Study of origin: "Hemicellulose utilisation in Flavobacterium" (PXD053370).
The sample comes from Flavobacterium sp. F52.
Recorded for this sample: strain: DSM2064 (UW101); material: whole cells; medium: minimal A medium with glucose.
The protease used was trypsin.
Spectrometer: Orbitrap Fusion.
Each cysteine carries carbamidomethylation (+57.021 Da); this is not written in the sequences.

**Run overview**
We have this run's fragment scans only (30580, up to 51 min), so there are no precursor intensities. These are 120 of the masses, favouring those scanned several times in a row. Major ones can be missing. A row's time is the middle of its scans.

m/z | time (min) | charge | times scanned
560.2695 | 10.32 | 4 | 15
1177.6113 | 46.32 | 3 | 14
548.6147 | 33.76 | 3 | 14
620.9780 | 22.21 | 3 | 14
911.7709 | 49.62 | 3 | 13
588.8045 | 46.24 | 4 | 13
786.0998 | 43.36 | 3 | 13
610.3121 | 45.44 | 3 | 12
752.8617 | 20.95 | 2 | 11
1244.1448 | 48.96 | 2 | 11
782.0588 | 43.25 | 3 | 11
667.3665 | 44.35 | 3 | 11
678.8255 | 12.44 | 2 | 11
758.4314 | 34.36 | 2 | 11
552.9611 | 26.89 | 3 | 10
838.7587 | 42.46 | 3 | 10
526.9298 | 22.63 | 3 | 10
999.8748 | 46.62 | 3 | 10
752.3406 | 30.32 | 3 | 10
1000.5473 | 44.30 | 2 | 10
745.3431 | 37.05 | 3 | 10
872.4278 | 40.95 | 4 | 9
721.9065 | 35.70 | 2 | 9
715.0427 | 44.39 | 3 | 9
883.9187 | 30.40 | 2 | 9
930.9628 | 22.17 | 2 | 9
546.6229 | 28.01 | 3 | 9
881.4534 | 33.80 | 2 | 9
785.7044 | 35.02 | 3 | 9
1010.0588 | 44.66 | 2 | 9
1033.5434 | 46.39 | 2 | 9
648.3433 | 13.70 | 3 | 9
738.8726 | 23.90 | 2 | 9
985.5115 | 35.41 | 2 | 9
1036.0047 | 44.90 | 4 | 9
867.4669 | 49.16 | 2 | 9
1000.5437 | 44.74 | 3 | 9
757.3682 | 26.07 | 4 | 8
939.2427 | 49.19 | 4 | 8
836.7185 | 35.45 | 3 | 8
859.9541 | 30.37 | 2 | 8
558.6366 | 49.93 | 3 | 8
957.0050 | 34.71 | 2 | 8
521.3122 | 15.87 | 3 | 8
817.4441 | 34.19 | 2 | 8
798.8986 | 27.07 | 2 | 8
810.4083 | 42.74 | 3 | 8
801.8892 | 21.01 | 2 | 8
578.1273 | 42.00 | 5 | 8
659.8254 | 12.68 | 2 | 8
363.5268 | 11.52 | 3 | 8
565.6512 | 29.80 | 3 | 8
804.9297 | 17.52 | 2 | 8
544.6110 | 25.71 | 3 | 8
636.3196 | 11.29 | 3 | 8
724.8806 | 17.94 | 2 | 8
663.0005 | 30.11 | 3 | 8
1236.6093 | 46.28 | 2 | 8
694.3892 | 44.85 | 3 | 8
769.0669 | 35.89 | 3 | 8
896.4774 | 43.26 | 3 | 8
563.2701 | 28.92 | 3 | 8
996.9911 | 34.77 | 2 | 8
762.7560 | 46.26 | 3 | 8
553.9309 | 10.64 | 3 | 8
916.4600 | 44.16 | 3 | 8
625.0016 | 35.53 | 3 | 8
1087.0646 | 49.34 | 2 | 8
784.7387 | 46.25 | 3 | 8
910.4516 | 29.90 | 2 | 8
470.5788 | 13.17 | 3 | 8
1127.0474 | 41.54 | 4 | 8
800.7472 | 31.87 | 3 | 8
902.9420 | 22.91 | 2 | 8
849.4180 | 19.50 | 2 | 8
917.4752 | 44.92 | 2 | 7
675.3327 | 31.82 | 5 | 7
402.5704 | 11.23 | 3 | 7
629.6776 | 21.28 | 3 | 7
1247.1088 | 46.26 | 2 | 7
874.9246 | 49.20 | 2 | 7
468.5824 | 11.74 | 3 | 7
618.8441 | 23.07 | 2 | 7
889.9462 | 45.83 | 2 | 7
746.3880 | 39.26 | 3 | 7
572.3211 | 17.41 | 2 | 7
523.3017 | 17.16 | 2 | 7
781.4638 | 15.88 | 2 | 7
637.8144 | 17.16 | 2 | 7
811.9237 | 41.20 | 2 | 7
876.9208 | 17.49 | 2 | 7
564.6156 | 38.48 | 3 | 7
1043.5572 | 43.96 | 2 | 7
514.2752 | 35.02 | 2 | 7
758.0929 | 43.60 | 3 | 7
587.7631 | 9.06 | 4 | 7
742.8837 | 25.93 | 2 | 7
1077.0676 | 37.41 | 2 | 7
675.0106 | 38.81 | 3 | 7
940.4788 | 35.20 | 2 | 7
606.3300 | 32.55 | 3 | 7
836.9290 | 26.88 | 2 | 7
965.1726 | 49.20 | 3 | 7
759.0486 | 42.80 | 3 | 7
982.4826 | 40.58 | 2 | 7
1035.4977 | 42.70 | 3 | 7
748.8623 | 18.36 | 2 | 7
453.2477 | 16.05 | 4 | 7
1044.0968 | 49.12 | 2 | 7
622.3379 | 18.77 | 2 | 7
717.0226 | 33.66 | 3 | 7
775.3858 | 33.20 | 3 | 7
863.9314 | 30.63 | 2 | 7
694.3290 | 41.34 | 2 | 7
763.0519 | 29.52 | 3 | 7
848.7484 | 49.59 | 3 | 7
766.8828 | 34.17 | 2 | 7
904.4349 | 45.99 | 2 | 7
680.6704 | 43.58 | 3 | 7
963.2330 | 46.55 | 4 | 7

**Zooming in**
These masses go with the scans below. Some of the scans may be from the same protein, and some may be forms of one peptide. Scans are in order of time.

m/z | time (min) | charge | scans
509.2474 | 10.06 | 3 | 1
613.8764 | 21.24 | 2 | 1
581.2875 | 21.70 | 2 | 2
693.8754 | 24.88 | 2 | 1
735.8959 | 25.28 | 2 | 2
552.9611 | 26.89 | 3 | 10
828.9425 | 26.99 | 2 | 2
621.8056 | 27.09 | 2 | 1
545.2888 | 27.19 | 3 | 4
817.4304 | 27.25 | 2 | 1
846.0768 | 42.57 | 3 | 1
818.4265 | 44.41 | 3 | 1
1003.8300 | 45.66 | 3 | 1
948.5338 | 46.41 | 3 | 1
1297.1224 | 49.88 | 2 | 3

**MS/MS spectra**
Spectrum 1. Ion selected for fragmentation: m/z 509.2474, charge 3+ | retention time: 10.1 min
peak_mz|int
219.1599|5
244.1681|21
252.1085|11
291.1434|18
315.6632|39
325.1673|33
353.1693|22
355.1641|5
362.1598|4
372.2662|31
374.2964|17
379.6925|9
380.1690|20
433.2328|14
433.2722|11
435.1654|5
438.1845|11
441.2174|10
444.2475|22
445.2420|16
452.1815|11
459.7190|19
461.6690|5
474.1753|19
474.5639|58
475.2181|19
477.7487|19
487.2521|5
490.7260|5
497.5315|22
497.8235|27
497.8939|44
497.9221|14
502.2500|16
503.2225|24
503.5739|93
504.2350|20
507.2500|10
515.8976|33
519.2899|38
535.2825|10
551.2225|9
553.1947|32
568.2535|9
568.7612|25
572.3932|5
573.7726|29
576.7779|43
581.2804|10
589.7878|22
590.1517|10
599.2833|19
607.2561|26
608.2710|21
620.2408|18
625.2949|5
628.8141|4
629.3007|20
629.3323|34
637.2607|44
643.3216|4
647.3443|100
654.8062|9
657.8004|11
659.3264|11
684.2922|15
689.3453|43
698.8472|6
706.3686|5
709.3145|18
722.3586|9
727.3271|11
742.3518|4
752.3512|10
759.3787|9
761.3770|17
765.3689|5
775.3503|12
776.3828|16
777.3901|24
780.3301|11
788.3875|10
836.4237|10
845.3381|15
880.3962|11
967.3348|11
Marked peaks: 252.1085: b2; 315.6632: y5-NH3++; 362.1598: b3-H2O; 379.6925: y6-H2O++; 380.1690: b3; 445.2420: y7++; 503.5739: prec-NH3+++; 504.2350: b8++; 519.2899: y4; 620.2408: b5-NH3; 628.8141: y10-H2O++; 629.3007: y10-NH3++; 629.3323: y5-H2O; 637.2607: b5; 647.3443: y5; 776.3828: y6
Possible sequences:
* NHQQELEQSEKR, 0.99

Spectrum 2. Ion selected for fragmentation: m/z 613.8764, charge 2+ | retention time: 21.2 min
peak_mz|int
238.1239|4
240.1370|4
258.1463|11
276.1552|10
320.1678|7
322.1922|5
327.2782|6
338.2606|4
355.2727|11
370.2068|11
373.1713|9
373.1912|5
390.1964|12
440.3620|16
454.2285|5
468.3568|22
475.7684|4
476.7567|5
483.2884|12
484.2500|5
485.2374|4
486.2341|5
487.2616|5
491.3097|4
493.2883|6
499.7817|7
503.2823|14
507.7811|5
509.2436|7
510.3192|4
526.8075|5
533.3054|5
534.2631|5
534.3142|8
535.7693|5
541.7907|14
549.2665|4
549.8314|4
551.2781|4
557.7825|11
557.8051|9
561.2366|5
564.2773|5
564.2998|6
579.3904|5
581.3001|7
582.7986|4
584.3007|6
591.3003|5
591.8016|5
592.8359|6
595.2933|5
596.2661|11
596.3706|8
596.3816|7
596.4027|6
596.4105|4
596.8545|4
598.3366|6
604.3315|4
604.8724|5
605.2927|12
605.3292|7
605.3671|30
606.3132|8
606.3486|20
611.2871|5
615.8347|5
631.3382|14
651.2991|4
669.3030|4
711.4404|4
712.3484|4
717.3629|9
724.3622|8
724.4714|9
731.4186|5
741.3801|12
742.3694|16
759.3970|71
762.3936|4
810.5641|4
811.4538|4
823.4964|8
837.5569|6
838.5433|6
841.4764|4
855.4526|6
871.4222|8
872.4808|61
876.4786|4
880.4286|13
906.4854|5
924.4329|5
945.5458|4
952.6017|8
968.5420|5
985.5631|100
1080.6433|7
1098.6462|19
Marked peaks: 258.1463: y2-H2O; 276.1552: y2; 327.2782: a3; 355.2727: b3; 370.2068: int(IQQ); 373.1713: y3-NH3; 390.1964: y3; 440.3620: a4; 468.3568: b4; 484.2500: int(QQLN); 485.2374: int(QLNE); 493.2883: y8++; 503.2823: y4; 549.8314: y9++; 579.3904: b5-NH3; 596.4105: b5; 604.8724: prec-H2O++; 605.3671: prec-NH3++; 631.3382: y5; 724.4714: b6; 741.3801: y6-H2O; 742.3694: y6-NH3; 759.3970: y6; 837.5569: b7; 855.4526: y7-NH3; 872.4808: y7; 968.5420: y8-NH3; 985.5631: y8; 1080.6433: b9; 1098.6462: y9
Possible sequences:
* KILIQQLNEK, 0.99

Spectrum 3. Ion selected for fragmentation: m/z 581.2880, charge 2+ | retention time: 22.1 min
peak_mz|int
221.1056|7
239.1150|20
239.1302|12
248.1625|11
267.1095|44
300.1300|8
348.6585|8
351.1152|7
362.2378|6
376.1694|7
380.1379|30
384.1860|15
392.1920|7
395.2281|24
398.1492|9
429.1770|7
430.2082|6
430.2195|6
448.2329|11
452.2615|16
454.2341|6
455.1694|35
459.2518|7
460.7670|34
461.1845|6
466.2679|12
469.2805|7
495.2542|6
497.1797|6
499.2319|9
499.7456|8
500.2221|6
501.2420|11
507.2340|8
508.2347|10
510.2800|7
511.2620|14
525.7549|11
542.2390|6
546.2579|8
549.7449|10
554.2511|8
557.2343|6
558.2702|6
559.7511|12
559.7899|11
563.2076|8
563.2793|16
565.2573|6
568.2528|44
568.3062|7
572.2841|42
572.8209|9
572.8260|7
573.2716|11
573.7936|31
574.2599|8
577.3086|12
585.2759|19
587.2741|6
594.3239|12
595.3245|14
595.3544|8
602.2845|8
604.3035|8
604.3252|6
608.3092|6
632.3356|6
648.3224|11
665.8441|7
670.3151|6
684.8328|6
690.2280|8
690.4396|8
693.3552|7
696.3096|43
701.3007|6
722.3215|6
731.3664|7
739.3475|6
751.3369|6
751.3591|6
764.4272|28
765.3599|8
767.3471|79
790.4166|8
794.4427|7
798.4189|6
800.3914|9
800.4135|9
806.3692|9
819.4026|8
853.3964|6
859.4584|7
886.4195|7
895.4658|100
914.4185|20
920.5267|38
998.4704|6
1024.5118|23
Marked peaks: 239.1150: a2; 248.1625: y2; 267.1095: b2; 348.6585: b6++; 380.1379: b3-H2O; 395.2281: y3; 398.1492: b3; 430.2082: int(MGIQ); 448.2329: y8++; 455.1694: b4; 466.2679: y4; 499.2319: b9-H2O++; 508.2347: b9++; 568.2528: b5; 572.2841: prec-H2O++; 594.3239: y5; 696.3096: b6; 764.4272: y7; 767.3471: b7; 886.4195: a8; 895.4658: y8; 914.4185: b8; 1024.5118: y9
Possible sequences:
* HEMGIQAFTK, 0.99

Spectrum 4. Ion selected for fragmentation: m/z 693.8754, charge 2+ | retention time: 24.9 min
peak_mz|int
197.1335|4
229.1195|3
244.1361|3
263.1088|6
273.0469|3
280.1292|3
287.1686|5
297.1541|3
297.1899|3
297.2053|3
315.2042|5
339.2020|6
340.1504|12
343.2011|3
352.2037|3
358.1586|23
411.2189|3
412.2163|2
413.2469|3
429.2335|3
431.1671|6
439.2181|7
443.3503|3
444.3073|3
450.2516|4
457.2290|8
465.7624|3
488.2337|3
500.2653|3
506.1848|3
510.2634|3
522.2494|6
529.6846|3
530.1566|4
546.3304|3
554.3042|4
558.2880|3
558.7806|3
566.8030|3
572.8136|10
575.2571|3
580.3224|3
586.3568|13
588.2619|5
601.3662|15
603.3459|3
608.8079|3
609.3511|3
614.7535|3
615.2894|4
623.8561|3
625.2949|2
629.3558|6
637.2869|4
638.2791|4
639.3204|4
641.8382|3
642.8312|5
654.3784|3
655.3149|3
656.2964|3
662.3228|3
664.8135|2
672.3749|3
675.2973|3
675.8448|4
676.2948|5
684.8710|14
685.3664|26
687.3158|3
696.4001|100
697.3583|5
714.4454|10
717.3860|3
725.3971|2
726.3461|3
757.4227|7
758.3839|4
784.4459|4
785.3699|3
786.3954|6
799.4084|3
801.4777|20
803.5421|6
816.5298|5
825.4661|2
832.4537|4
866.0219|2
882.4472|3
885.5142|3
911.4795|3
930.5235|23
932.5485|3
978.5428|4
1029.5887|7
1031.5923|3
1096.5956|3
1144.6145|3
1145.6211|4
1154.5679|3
Marked peaks: 287.1686: int(ASK); 297.1899: y3-H2O; 315.2042: y3; 340.1504: b3-H2O; 358.1586: b3; 429.2335: a4; 439.2181: b4-H2O; 457.2290: b4; 465.7624: y9++; 572.8136: y11++; 601.3662: y6; 629.3558: y12++; 684.8710: prec-H2O++; 685.3664: prec-NH3++; 714.4454: y7; 784.4459: y8-NH3; 786.3954: b7; 801.4777: y8; 930.5235: y9; 1029.5887: y10; 1144.6145: y11
Possible sequences:
* ELDVESLASKPAK, 0.99

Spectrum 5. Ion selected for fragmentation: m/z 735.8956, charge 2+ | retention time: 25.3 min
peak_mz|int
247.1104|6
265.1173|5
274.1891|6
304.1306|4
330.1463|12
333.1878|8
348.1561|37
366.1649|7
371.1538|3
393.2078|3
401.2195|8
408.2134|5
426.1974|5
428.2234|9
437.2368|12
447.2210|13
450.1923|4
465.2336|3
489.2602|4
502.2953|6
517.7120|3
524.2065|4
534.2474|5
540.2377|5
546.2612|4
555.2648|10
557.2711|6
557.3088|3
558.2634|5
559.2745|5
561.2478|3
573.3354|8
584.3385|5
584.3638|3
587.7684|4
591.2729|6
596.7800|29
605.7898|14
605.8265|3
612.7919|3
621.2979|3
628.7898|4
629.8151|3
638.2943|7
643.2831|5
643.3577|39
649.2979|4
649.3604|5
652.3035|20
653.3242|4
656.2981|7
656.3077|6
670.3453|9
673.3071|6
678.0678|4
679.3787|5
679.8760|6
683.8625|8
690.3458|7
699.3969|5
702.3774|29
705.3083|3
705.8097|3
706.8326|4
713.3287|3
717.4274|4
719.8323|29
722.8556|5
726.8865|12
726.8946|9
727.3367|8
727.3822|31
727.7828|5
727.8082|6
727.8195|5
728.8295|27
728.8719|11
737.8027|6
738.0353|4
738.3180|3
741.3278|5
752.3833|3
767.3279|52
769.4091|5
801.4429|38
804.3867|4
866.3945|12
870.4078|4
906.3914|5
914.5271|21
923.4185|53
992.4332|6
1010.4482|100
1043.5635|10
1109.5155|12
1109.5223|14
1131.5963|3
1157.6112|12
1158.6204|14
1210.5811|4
Marked peaks: 274.1891: y2; 401.2195: y7++; 428.2234: b4; 502.2953: y4; 540.2377: b5-NH3; 557.2711: b5; 573.3354: y5; 643.3577: y11++; 653.3242: b6-NH3; 670.3453: b6; 702.3774: y6; 726.8946: prec-H2O++; 727.3822: prec-NH3++; 752.3833: b7-NH3; 769.4091: b7; 801.4429: y7; 914.5271: y8; 1043.5635: y9; 1157.6112: y10; 1158.6204: y10 isotope
Possible sequences:
* NAKNELVEAVEVR, 0.99

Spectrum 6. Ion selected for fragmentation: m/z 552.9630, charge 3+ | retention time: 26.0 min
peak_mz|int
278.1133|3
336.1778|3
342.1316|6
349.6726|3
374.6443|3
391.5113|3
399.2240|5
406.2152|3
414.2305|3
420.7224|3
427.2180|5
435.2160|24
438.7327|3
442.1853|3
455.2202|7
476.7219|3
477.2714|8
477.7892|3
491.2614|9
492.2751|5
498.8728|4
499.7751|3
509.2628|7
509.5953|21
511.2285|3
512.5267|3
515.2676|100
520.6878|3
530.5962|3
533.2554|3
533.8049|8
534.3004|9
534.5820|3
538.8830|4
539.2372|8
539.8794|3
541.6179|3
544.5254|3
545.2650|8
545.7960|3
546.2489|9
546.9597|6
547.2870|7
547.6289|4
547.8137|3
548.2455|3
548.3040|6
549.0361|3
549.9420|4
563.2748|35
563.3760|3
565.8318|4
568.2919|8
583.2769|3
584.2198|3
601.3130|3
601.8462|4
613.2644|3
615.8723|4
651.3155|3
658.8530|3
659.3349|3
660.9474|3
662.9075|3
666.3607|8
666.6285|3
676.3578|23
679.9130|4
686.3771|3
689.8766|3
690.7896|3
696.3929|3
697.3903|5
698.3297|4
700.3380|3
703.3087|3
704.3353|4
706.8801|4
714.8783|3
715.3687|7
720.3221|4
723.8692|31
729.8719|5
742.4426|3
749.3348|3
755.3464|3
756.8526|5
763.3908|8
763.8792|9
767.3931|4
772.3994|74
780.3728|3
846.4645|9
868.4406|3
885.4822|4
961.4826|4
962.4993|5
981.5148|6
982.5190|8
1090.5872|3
Marked peaks: 399.2240: int(DGLI); 406.2152: b7++; 414.2305: int(LKDG); 427.2180: a4; 435.2160: y4; 455.2202: b4; 491.2614: b9++; 515.2676: y14+++; 545.2650: y5-H2O; 546.2489: y5-NH3; 546.9597: prec-H2O+++; 547.2870: prec-NH3+++; 547.8137: b10++; 563.2748: y5; 568.2919: b5; 601.8462: y11++; 659.3349: y6-NH3; 666.3607: y12++; 676.3578: y6; 689.8766: b13-H2O++; 696.3929: b6; 698.3297: int(PDELKD); 714.8783: y13-H2O++; 715.3687: y13-NH3++; 723.8692: y13++; 763.3908: y14-H2O++; 763.8792: y14-NH3++; 772.3994: y14++; 846.4645: y8; 868.4406: b8; 961.4826: y9; 981.5148: b9; 982.5190: b9 isotope
Possible sequences:
* LPDELKDGLIQSSNK, 0.99

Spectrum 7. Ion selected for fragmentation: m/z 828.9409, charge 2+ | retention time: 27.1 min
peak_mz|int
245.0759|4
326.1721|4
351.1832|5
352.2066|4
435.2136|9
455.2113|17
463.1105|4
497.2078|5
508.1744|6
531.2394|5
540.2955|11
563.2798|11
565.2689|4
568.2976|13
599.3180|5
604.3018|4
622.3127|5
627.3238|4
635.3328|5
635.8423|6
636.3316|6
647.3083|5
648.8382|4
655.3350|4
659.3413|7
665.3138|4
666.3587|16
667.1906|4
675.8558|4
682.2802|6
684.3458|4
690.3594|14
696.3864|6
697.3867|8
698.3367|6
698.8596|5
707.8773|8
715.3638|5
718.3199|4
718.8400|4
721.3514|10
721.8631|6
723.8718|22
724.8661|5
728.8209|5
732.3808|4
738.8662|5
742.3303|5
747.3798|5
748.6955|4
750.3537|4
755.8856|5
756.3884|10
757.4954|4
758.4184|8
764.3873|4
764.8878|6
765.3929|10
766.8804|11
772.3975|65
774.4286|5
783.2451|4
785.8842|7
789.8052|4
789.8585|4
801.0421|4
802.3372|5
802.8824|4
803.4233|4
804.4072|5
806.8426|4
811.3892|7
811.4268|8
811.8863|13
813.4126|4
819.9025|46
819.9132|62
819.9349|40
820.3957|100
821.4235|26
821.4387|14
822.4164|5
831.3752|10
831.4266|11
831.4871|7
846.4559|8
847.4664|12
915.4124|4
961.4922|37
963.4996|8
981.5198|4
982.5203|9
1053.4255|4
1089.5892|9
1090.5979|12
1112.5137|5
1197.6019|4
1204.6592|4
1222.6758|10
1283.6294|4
Same neutral mass as scan 6, in a different charge state. Shared peaks include scan 6's b9, y4, y5, y8, y9, y12++, y13++ and y14++.
Marked peaks: 326.1721: b3; 435.2136: y4; 455.2113: b4; 563.2798: y5; 568.2976: b5; 659.3413: y6-NH3; 666.3587: y12++; 690.3594: b13-NH3++; 696.3864: b6; 698.3367: int(PDELKD); 698.8596: b13++; 715.3638: y13-NH3++; 723.8718: y13++; 747.3798: b14-NH3++; 755.8856: b14++; 772.3975: y14++; 811.4268: b7; 819.9349: prec-H2O++; 846.4559: y8; 961.4922: y9; 963.4996: b9-H2O; 981.5198: b9; 1089.5892: y10; 1090.5979: y10 isotope; 1204.6592: b11-H2O; 1222.6758: b11
Possible sequences:
* LPDELKDGLIQSSNK, 0.99

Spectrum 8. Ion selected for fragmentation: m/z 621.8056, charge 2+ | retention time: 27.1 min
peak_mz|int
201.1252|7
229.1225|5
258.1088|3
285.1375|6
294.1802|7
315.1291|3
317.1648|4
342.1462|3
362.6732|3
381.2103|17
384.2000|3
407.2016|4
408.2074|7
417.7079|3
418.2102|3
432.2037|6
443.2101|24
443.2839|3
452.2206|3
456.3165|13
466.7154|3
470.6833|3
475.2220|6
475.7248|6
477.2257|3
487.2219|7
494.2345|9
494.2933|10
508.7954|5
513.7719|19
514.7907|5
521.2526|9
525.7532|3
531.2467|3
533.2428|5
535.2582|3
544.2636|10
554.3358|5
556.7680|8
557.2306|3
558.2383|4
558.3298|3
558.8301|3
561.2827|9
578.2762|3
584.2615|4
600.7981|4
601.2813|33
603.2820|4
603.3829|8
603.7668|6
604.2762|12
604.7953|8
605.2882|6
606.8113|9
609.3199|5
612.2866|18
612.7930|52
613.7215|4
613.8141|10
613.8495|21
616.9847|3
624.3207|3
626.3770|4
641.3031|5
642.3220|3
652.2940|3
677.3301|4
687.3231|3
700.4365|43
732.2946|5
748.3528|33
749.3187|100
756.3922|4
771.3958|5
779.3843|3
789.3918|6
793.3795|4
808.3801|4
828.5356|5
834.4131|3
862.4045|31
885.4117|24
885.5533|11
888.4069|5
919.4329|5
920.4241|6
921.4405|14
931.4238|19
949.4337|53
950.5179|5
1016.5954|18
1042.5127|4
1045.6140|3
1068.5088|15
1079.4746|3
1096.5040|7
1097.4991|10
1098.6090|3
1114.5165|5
Marked peaks: 294.1802: y2; 381.2103: y3; 466.7154: b8-NH3++; 475.2220: b8++; 475.7248: b8++ isotope; 487.2219: b4; 494.2933: y4; 513.7719: y8++; 533.2428: int(NRFD); 609.3199: y5; 612.7930: prec-H2O++; 732.2946: b6-NH3; 749.3187: b6; 756.3922: y6; 834.4131: a7; 862.4045: b7; 921.4405: a8; 931.4238: b8-H2O; 949.4337: b8; 1068.5088: a9; 1079.4746: b9-NH3; 1096.5040: b9
Possible sequences:
* SENRFDLSFK, 0.99

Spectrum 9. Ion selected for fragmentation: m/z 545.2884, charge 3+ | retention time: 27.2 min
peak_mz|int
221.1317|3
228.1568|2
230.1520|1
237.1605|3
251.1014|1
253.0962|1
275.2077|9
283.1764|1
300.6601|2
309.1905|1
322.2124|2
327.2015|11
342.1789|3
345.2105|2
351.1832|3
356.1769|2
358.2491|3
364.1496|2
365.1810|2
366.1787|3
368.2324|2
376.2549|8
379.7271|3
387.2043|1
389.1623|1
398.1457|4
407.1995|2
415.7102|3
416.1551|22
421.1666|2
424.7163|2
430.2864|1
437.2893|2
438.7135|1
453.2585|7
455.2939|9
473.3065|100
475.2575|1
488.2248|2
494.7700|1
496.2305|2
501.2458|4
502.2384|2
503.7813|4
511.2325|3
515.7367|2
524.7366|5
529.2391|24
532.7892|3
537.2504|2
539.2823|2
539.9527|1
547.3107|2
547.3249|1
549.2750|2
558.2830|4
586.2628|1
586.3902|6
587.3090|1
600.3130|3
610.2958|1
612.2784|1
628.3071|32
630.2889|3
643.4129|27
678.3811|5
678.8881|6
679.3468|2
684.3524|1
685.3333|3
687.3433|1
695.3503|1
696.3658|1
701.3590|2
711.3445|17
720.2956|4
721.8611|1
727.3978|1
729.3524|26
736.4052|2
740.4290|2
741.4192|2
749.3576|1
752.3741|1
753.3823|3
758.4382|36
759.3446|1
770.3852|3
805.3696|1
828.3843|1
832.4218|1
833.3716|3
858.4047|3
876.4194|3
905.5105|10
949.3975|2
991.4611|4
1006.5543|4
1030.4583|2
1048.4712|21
Marked peaks: 237.1605: y4++; 251.1014: a2; 275.2077: y2; 309.1905: int(PTK-H2O); 322.2124: y6++; 327.2015: int(PTK); 356.1769: b6-H2O++; 358.2491: y3-H2O; 364.1496: int(TFD); 365.1810: b6++; 366.1787: int(DHL); 376.2549: y3; 379.7271: y7++; 398.1457: b3-H2O; 416.1551: b3; 438.7135: b7++; 453.2585: y8++; 455.2939: y4-H2O; 473.3065: y4; 494.7700: y9-H2O++; 496.2305: b8++; 501.2458: a4; 503.7813: y9++; 511.2325: b4-H2O; 515.7367: b9-H2O++; 524.7366: b9++; 529.2391: b4; 539.2823: prec-H2O+++; 586.3902: y5; 600.3130: a5; 610.2958: b5-H2O; 628.3071: b5; 643.4129: y6; 678.3811: y12++; 678.8881: y12++ isotope; 701.3590: a6; 711.3445: b6-H2O; 729.3524: b6; 740.4290: y7-H2O; 741.4192: y7-NH3; 758.4382: y7; 858.4047: b7-H2O; 876.4194: b7; 905.5105: y8; 991.4611: b8; 1006.5543: y9; 1030.4583: b9-H2O; 1048.4712: b9
Possible sequences:
* YDHLVTFDGLPTKK, 0.99

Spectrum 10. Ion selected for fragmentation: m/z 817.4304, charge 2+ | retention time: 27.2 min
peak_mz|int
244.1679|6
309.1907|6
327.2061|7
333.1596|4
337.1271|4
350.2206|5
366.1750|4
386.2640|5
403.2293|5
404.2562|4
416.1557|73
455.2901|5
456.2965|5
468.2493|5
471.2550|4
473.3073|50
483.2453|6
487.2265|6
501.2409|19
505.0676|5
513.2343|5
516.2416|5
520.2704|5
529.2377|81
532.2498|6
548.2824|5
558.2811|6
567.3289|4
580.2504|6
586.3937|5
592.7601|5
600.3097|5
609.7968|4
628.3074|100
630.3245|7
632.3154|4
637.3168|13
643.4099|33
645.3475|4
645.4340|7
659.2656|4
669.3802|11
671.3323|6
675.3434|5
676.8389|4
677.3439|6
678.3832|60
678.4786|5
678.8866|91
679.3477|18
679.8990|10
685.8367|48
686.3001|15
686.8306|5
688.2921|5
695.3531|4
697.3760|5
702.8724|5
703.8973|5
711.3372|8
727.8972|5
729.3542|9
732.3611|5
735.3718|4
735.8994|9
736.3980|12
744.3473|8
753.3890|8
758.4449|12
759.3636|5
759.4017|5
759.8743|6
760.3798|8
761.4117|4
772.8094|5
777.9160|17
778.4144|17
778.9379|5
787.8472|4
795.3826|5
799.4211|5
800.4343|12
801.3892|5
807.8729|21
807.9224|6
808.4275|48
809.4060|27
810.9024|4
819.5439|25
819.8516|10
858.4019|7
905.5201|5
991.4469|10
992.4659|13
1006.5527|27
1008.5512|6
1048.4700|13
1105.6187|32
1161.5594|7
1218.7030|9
Same neutral mass as scan 9, at another charge and at about the same time. The peaks in common include that scan's b8, b9, y4, y5, y6, y7, y9 and y12++.
Marked peaks: 350.2206: int(HLV); 366.1750: int(DHL); 416.1557: b3; 455.2901: y4-H2O; 473.3073: y4; 487.2265: b8-H2O++; 501.2409: a4; 529.2377: b4; 586.3937: y5; 600.3097: a5; 628.3074: b5; 643.4099: y6; 669.3802: y12-H2O++; 671.3323: b12-H2O++; 678.3832: y12++; 678.8866: y12++ isotope; 711.3372: b6-H2O; 729.3542: b6; 735.3718: b13-H2O++; 735.8994: y13++; 736.3980: y13++ isotope; 758.4449: y7; 808.4275: prec-H2O++; 858.4019: b7-H2O; 991.4469: b8; 1006.5527: y9; 1048.4700: b9; 1105.6187: y10; 1161.5594: b10; 1218.7030: y11
Possible sequences:
* YDHLVTFDGLPTKK, 0.99

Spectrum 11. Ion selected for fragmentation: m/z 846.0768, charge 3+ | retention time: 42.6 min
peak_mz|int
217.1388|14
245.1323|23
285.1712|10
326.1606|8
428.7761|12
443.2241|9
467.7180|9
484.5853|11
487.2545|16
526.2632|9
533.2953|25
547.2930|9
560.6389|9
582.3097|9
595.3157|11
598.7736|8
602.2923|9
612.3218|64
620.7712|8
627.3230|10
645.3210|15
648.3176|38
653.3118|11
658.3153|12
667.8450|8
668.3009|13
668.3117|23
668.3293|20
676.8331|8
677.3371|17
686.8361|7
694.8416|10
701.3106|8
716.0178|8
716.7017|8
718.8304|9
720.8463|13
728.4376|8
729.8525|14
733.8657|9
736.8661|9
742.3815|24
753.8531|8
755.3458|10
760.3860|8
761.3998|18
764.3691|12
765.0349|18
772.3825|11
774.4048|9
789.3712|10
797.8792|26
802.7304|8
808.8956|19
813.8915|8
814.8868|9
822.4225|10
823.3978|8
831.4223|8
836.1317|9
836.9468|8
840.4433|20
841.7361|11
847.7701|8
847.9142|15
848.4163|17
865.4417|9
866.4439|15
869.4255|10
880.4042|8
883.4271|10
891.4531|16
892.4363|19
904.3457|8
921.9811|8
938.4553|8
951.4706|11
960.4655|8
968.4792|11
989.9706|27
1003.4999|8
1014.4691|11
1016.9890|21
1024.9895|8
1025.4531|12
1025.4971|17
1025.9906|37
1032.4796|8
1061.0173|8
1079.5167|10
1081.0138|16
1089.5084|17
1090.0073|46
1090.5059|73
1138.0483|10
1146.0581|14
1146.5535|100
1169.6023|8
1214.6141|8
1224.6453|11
Marked peaks: nothing assigned
Possible sequences: no reliable match

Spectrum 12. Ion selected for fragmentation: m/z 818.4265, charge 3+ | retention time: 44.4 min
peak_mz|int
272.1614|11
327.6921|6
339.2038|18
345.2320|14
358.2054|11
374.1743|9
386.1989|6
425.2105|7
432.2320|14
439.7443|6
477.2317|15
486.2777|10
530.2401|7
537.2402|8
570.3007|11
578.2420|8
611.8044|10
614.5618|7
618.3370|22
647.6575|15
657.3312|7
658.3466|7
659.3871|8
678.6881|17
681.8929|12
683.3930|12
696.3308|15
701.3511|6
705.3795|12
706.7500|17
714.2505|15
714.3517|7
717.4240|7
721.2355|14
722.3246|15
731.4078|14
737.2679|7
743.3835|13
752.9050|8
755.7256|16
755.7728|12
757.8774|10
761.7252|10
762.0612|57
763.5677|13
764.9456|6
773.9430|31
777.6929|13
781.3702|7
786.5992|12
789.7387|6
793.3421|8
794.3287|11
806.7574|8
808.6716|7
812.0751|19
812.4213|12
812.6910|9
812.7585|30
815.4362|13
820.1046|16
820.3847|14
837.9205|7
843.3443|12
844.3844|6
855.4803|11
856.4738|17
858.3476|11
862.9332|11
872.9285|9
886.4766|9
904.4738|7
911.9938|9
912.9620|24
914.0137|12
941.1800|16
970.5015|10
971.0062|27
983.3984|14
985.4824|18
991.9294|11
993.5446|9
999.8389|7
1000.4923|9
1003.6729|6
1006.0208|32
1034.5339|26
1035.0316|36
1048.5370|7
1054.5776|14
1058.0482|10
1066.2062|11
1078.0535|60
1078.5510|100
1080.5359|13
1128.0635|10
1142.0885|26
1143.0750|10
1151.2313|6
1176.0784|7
Marked peaks: 358.2054: a4; 386.1989: b4; 425.2105: b5-H2O; 681.8929: y11++; 717.4240: y12++; 761.7252: y20+++; 764.9456: y13-H2O++; 773.9430: y13++; 812.4213: prec-H2O+++; 812.7585: prec-NH3+++; 855.4803: y14++; 904.4738: y15-NH3++; 970.5015: y16++; 1006.0208: y17++; 1034.5339: y18++; 1035.0316: y18++ isotope; 1078.0535: y19++; 1078.5510: y19++ isotope; 1142.0885: y20++
Possible sequences:
* GLQSGADDYLAKPFLFEELLAR, 0.90

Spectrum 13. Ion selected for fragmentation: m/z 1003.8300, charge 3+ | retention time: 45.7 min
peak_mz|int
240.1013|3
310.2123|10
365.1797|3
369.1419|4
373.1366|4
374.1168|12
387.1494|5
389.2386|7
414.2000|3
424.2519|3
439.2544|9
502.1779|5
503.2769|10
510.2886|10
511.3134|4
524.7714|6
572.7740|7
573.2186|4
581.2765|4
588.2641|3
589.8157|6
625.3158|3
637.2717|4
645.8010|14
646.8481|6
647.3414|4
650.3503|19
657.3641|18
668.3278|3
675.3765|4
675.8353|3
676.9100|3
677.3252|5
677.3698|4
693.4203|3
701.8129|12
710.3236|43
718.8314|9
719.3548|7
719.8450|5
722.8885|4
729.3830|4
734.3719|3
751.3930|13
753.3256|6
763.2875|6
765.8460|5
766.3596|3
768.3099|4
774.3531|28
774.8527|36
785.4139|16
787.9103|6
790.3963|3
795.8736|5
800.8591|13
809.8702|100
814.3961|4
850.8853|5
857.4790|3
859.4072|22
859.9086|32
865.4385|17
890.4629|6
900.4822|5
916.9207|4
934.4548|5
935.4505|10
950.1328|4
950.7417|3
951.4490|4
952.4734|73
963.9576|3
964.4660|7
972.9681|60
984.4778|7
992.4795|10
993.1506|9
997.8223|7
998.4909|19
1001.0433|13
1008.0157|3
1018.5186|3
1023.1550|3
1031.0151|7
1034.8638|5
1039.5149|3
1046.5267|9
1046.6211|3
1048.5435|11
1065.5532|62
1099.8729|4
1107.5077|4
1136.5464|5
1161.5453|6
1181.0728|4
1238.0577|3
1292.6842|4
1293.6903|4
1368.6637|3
Marked peaks: 310.2123: b3; 369.1419: int(EEQ-H2O); 374.1168: int(DEE); 387.1494: int(EEQ); 389.2386: y3; 439.2544: b4; 502.1779: int(DEEQ); 503.2769: y4; 510.2886: b5; 524.7714: y9-NH3++; 589.8157: y10++; 646.8481: y11++; 650.3503: y5; 657.3641: b6; 722.8885: y13-H2O++; 734.3719: y6-NH3; 751.3930: y6; 785.4139: b7; 865.4385: y7; 934.4548: y8-H2O; 935.4505: y8-NH3; 952.4734: y8; 997.8223: prec-H2O+++; 1046.5267: b9; 1048.5435: y9-NH3; 1065.5532: y9; 1161.5453: b10; 1292.6842: y11; 1293.6903: y11 isotope
Possible sequences:
* IPVEAFQNFDEEQAVNIISNTFNIEK, 0.98

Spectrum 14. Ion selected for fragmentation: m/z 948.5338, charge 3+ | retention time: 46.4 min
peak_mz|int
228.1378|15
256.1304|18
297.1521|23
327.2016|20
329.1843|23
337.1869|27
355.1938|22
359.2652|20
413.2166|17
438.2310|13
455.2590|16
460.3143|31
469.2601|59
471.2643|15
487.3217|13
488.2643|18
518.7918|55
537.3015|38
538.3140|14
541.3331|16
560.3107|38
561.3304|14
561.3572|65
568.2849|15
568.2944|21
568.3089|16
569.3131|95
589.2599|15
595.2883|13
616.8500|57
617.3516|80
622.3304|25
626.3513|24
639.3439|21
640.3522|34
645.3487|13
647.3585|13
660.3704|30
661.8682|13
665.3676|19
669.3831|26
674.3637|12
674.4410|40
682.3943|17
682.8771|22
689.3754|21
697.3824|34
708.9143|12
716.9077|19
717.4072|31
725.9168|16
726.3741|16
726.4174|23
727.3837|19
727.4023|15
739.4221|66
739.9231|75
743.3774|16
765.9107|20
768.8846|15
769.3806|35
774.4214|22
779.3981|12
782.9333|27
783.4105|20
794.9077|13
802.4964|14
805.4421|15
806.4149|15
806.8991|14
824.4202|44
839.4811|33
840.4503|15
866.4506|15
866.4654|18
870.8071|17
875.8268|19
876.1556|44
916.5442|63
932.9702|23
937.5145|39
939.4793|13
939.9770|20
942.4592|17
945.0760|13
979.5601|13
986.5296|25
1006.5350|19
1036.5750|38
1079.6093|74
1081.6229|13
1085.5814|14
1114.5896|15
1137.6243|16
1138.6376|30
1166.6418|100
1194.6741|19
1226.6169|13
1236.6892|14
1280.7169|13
Marked peaks: 256.1304: int(PAS); 327.2016: int(NLV); 355.1938: int(PASV); 359.2652: y3; 438.2310: b5-H2O; 460.3143: y4; 537.3015: b6-H2O; 561.3572: y5; 674.4410: y6; 697.3824: y12++; 726.3741: b8; 802.4964: y7; 916.5442: y8; 1006.5350: b11-H2O; 1079.6093: y9; 1137.6243: b12; 1166.6418: y10; 1194.6741: y22++; 1236.6892: b13
Possible sequences:
* SIPASVGNLANLVTLNLSYNQITTLVK, 0.99

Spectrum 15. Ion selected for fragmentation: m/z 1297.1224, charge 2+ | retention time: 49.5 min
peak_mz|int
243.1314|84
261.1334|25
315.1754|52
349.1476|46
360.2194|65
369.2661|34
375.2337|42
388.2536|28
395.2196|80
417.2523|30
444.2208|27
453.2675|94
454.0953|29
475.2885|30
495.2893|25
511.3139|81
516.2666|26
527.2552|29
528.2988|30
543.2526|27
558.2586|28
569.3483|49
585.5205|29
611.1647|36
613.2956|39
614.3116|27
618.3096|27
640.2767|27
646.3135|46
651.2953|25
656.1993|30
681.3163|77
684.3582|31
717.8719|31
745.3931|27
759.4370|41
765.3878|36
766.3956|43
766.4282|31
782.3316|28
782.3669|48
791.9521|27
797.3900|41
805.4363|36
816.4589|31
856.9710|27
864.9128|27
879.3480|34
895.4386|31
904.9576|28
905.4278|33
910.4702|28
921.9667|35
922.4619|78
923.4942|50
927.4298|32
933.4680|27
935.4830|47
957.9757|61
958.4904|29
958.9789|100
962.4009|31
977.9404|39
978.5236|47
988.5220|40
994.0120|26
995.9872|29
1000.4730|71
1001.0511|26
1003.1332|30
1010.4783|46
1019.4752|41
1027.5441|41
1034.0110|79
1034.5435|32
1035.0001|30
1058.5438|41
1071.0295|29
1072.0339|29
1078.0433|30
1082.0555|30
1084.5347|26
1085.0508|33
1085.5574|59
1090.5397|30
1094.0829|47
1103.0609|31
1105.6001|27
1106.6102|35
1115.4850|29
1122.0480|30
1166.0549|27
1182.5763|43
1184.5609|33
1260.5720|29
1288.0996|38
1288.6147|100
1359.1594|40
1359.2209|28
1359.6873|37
Marked peaks: 646.3135: b7-H2O; 681.3163: y6; 745.3931: b8-H2O; 782.3669: y7; 895.4386: y8; 1010.4783: y9; 1182.5763: y11; 1288.0996: prec-H2O++; 1288.6147: prec-NH3++
Possible sequences:
* LTGGSFTVDMTSLTATDLTGEYQGK, 0.60
* another sequence or form, 0.40

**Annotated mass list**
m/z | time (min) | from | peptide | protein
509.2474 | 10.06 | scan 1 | NHQQELEQSEKR | -
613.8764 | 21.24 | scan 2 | KILIQQLNEK | -
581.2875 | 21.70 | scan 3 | HEMGIQAFTK | -
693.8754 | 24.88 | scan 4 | ELDVESLASKPAK | -
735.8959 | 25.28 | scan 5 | NAKNELVEAVEVR | DNA primase (A0A1G5FPZ4)
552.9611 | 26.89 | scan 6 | LPDELKDGLIQSSNK | -
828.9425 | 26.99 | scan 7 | LPDELKDGLIQSSNK | -
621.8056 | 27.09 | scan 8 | SENRFDLSFK | -
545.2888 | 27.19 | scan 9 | YDHLVTFDGLPTKK | -
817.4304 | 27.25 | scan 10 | YDHLVTFDGLPTKK | -
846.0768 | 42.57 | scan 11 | unknown | -
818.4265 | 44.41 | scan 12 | GLQSGADDYLAKPFLFEELLAR | -
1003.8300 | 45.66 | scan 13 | IPVEAFQNFDEEQAVNIISNTFNIEK | -
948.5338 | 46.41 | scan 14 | SIPASVGNLANLVTLNLSYNQITTLVK | -
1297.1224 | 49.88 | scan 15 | LTGGSFTVDMTSLTATDLTGEYQGK (uncertain) | -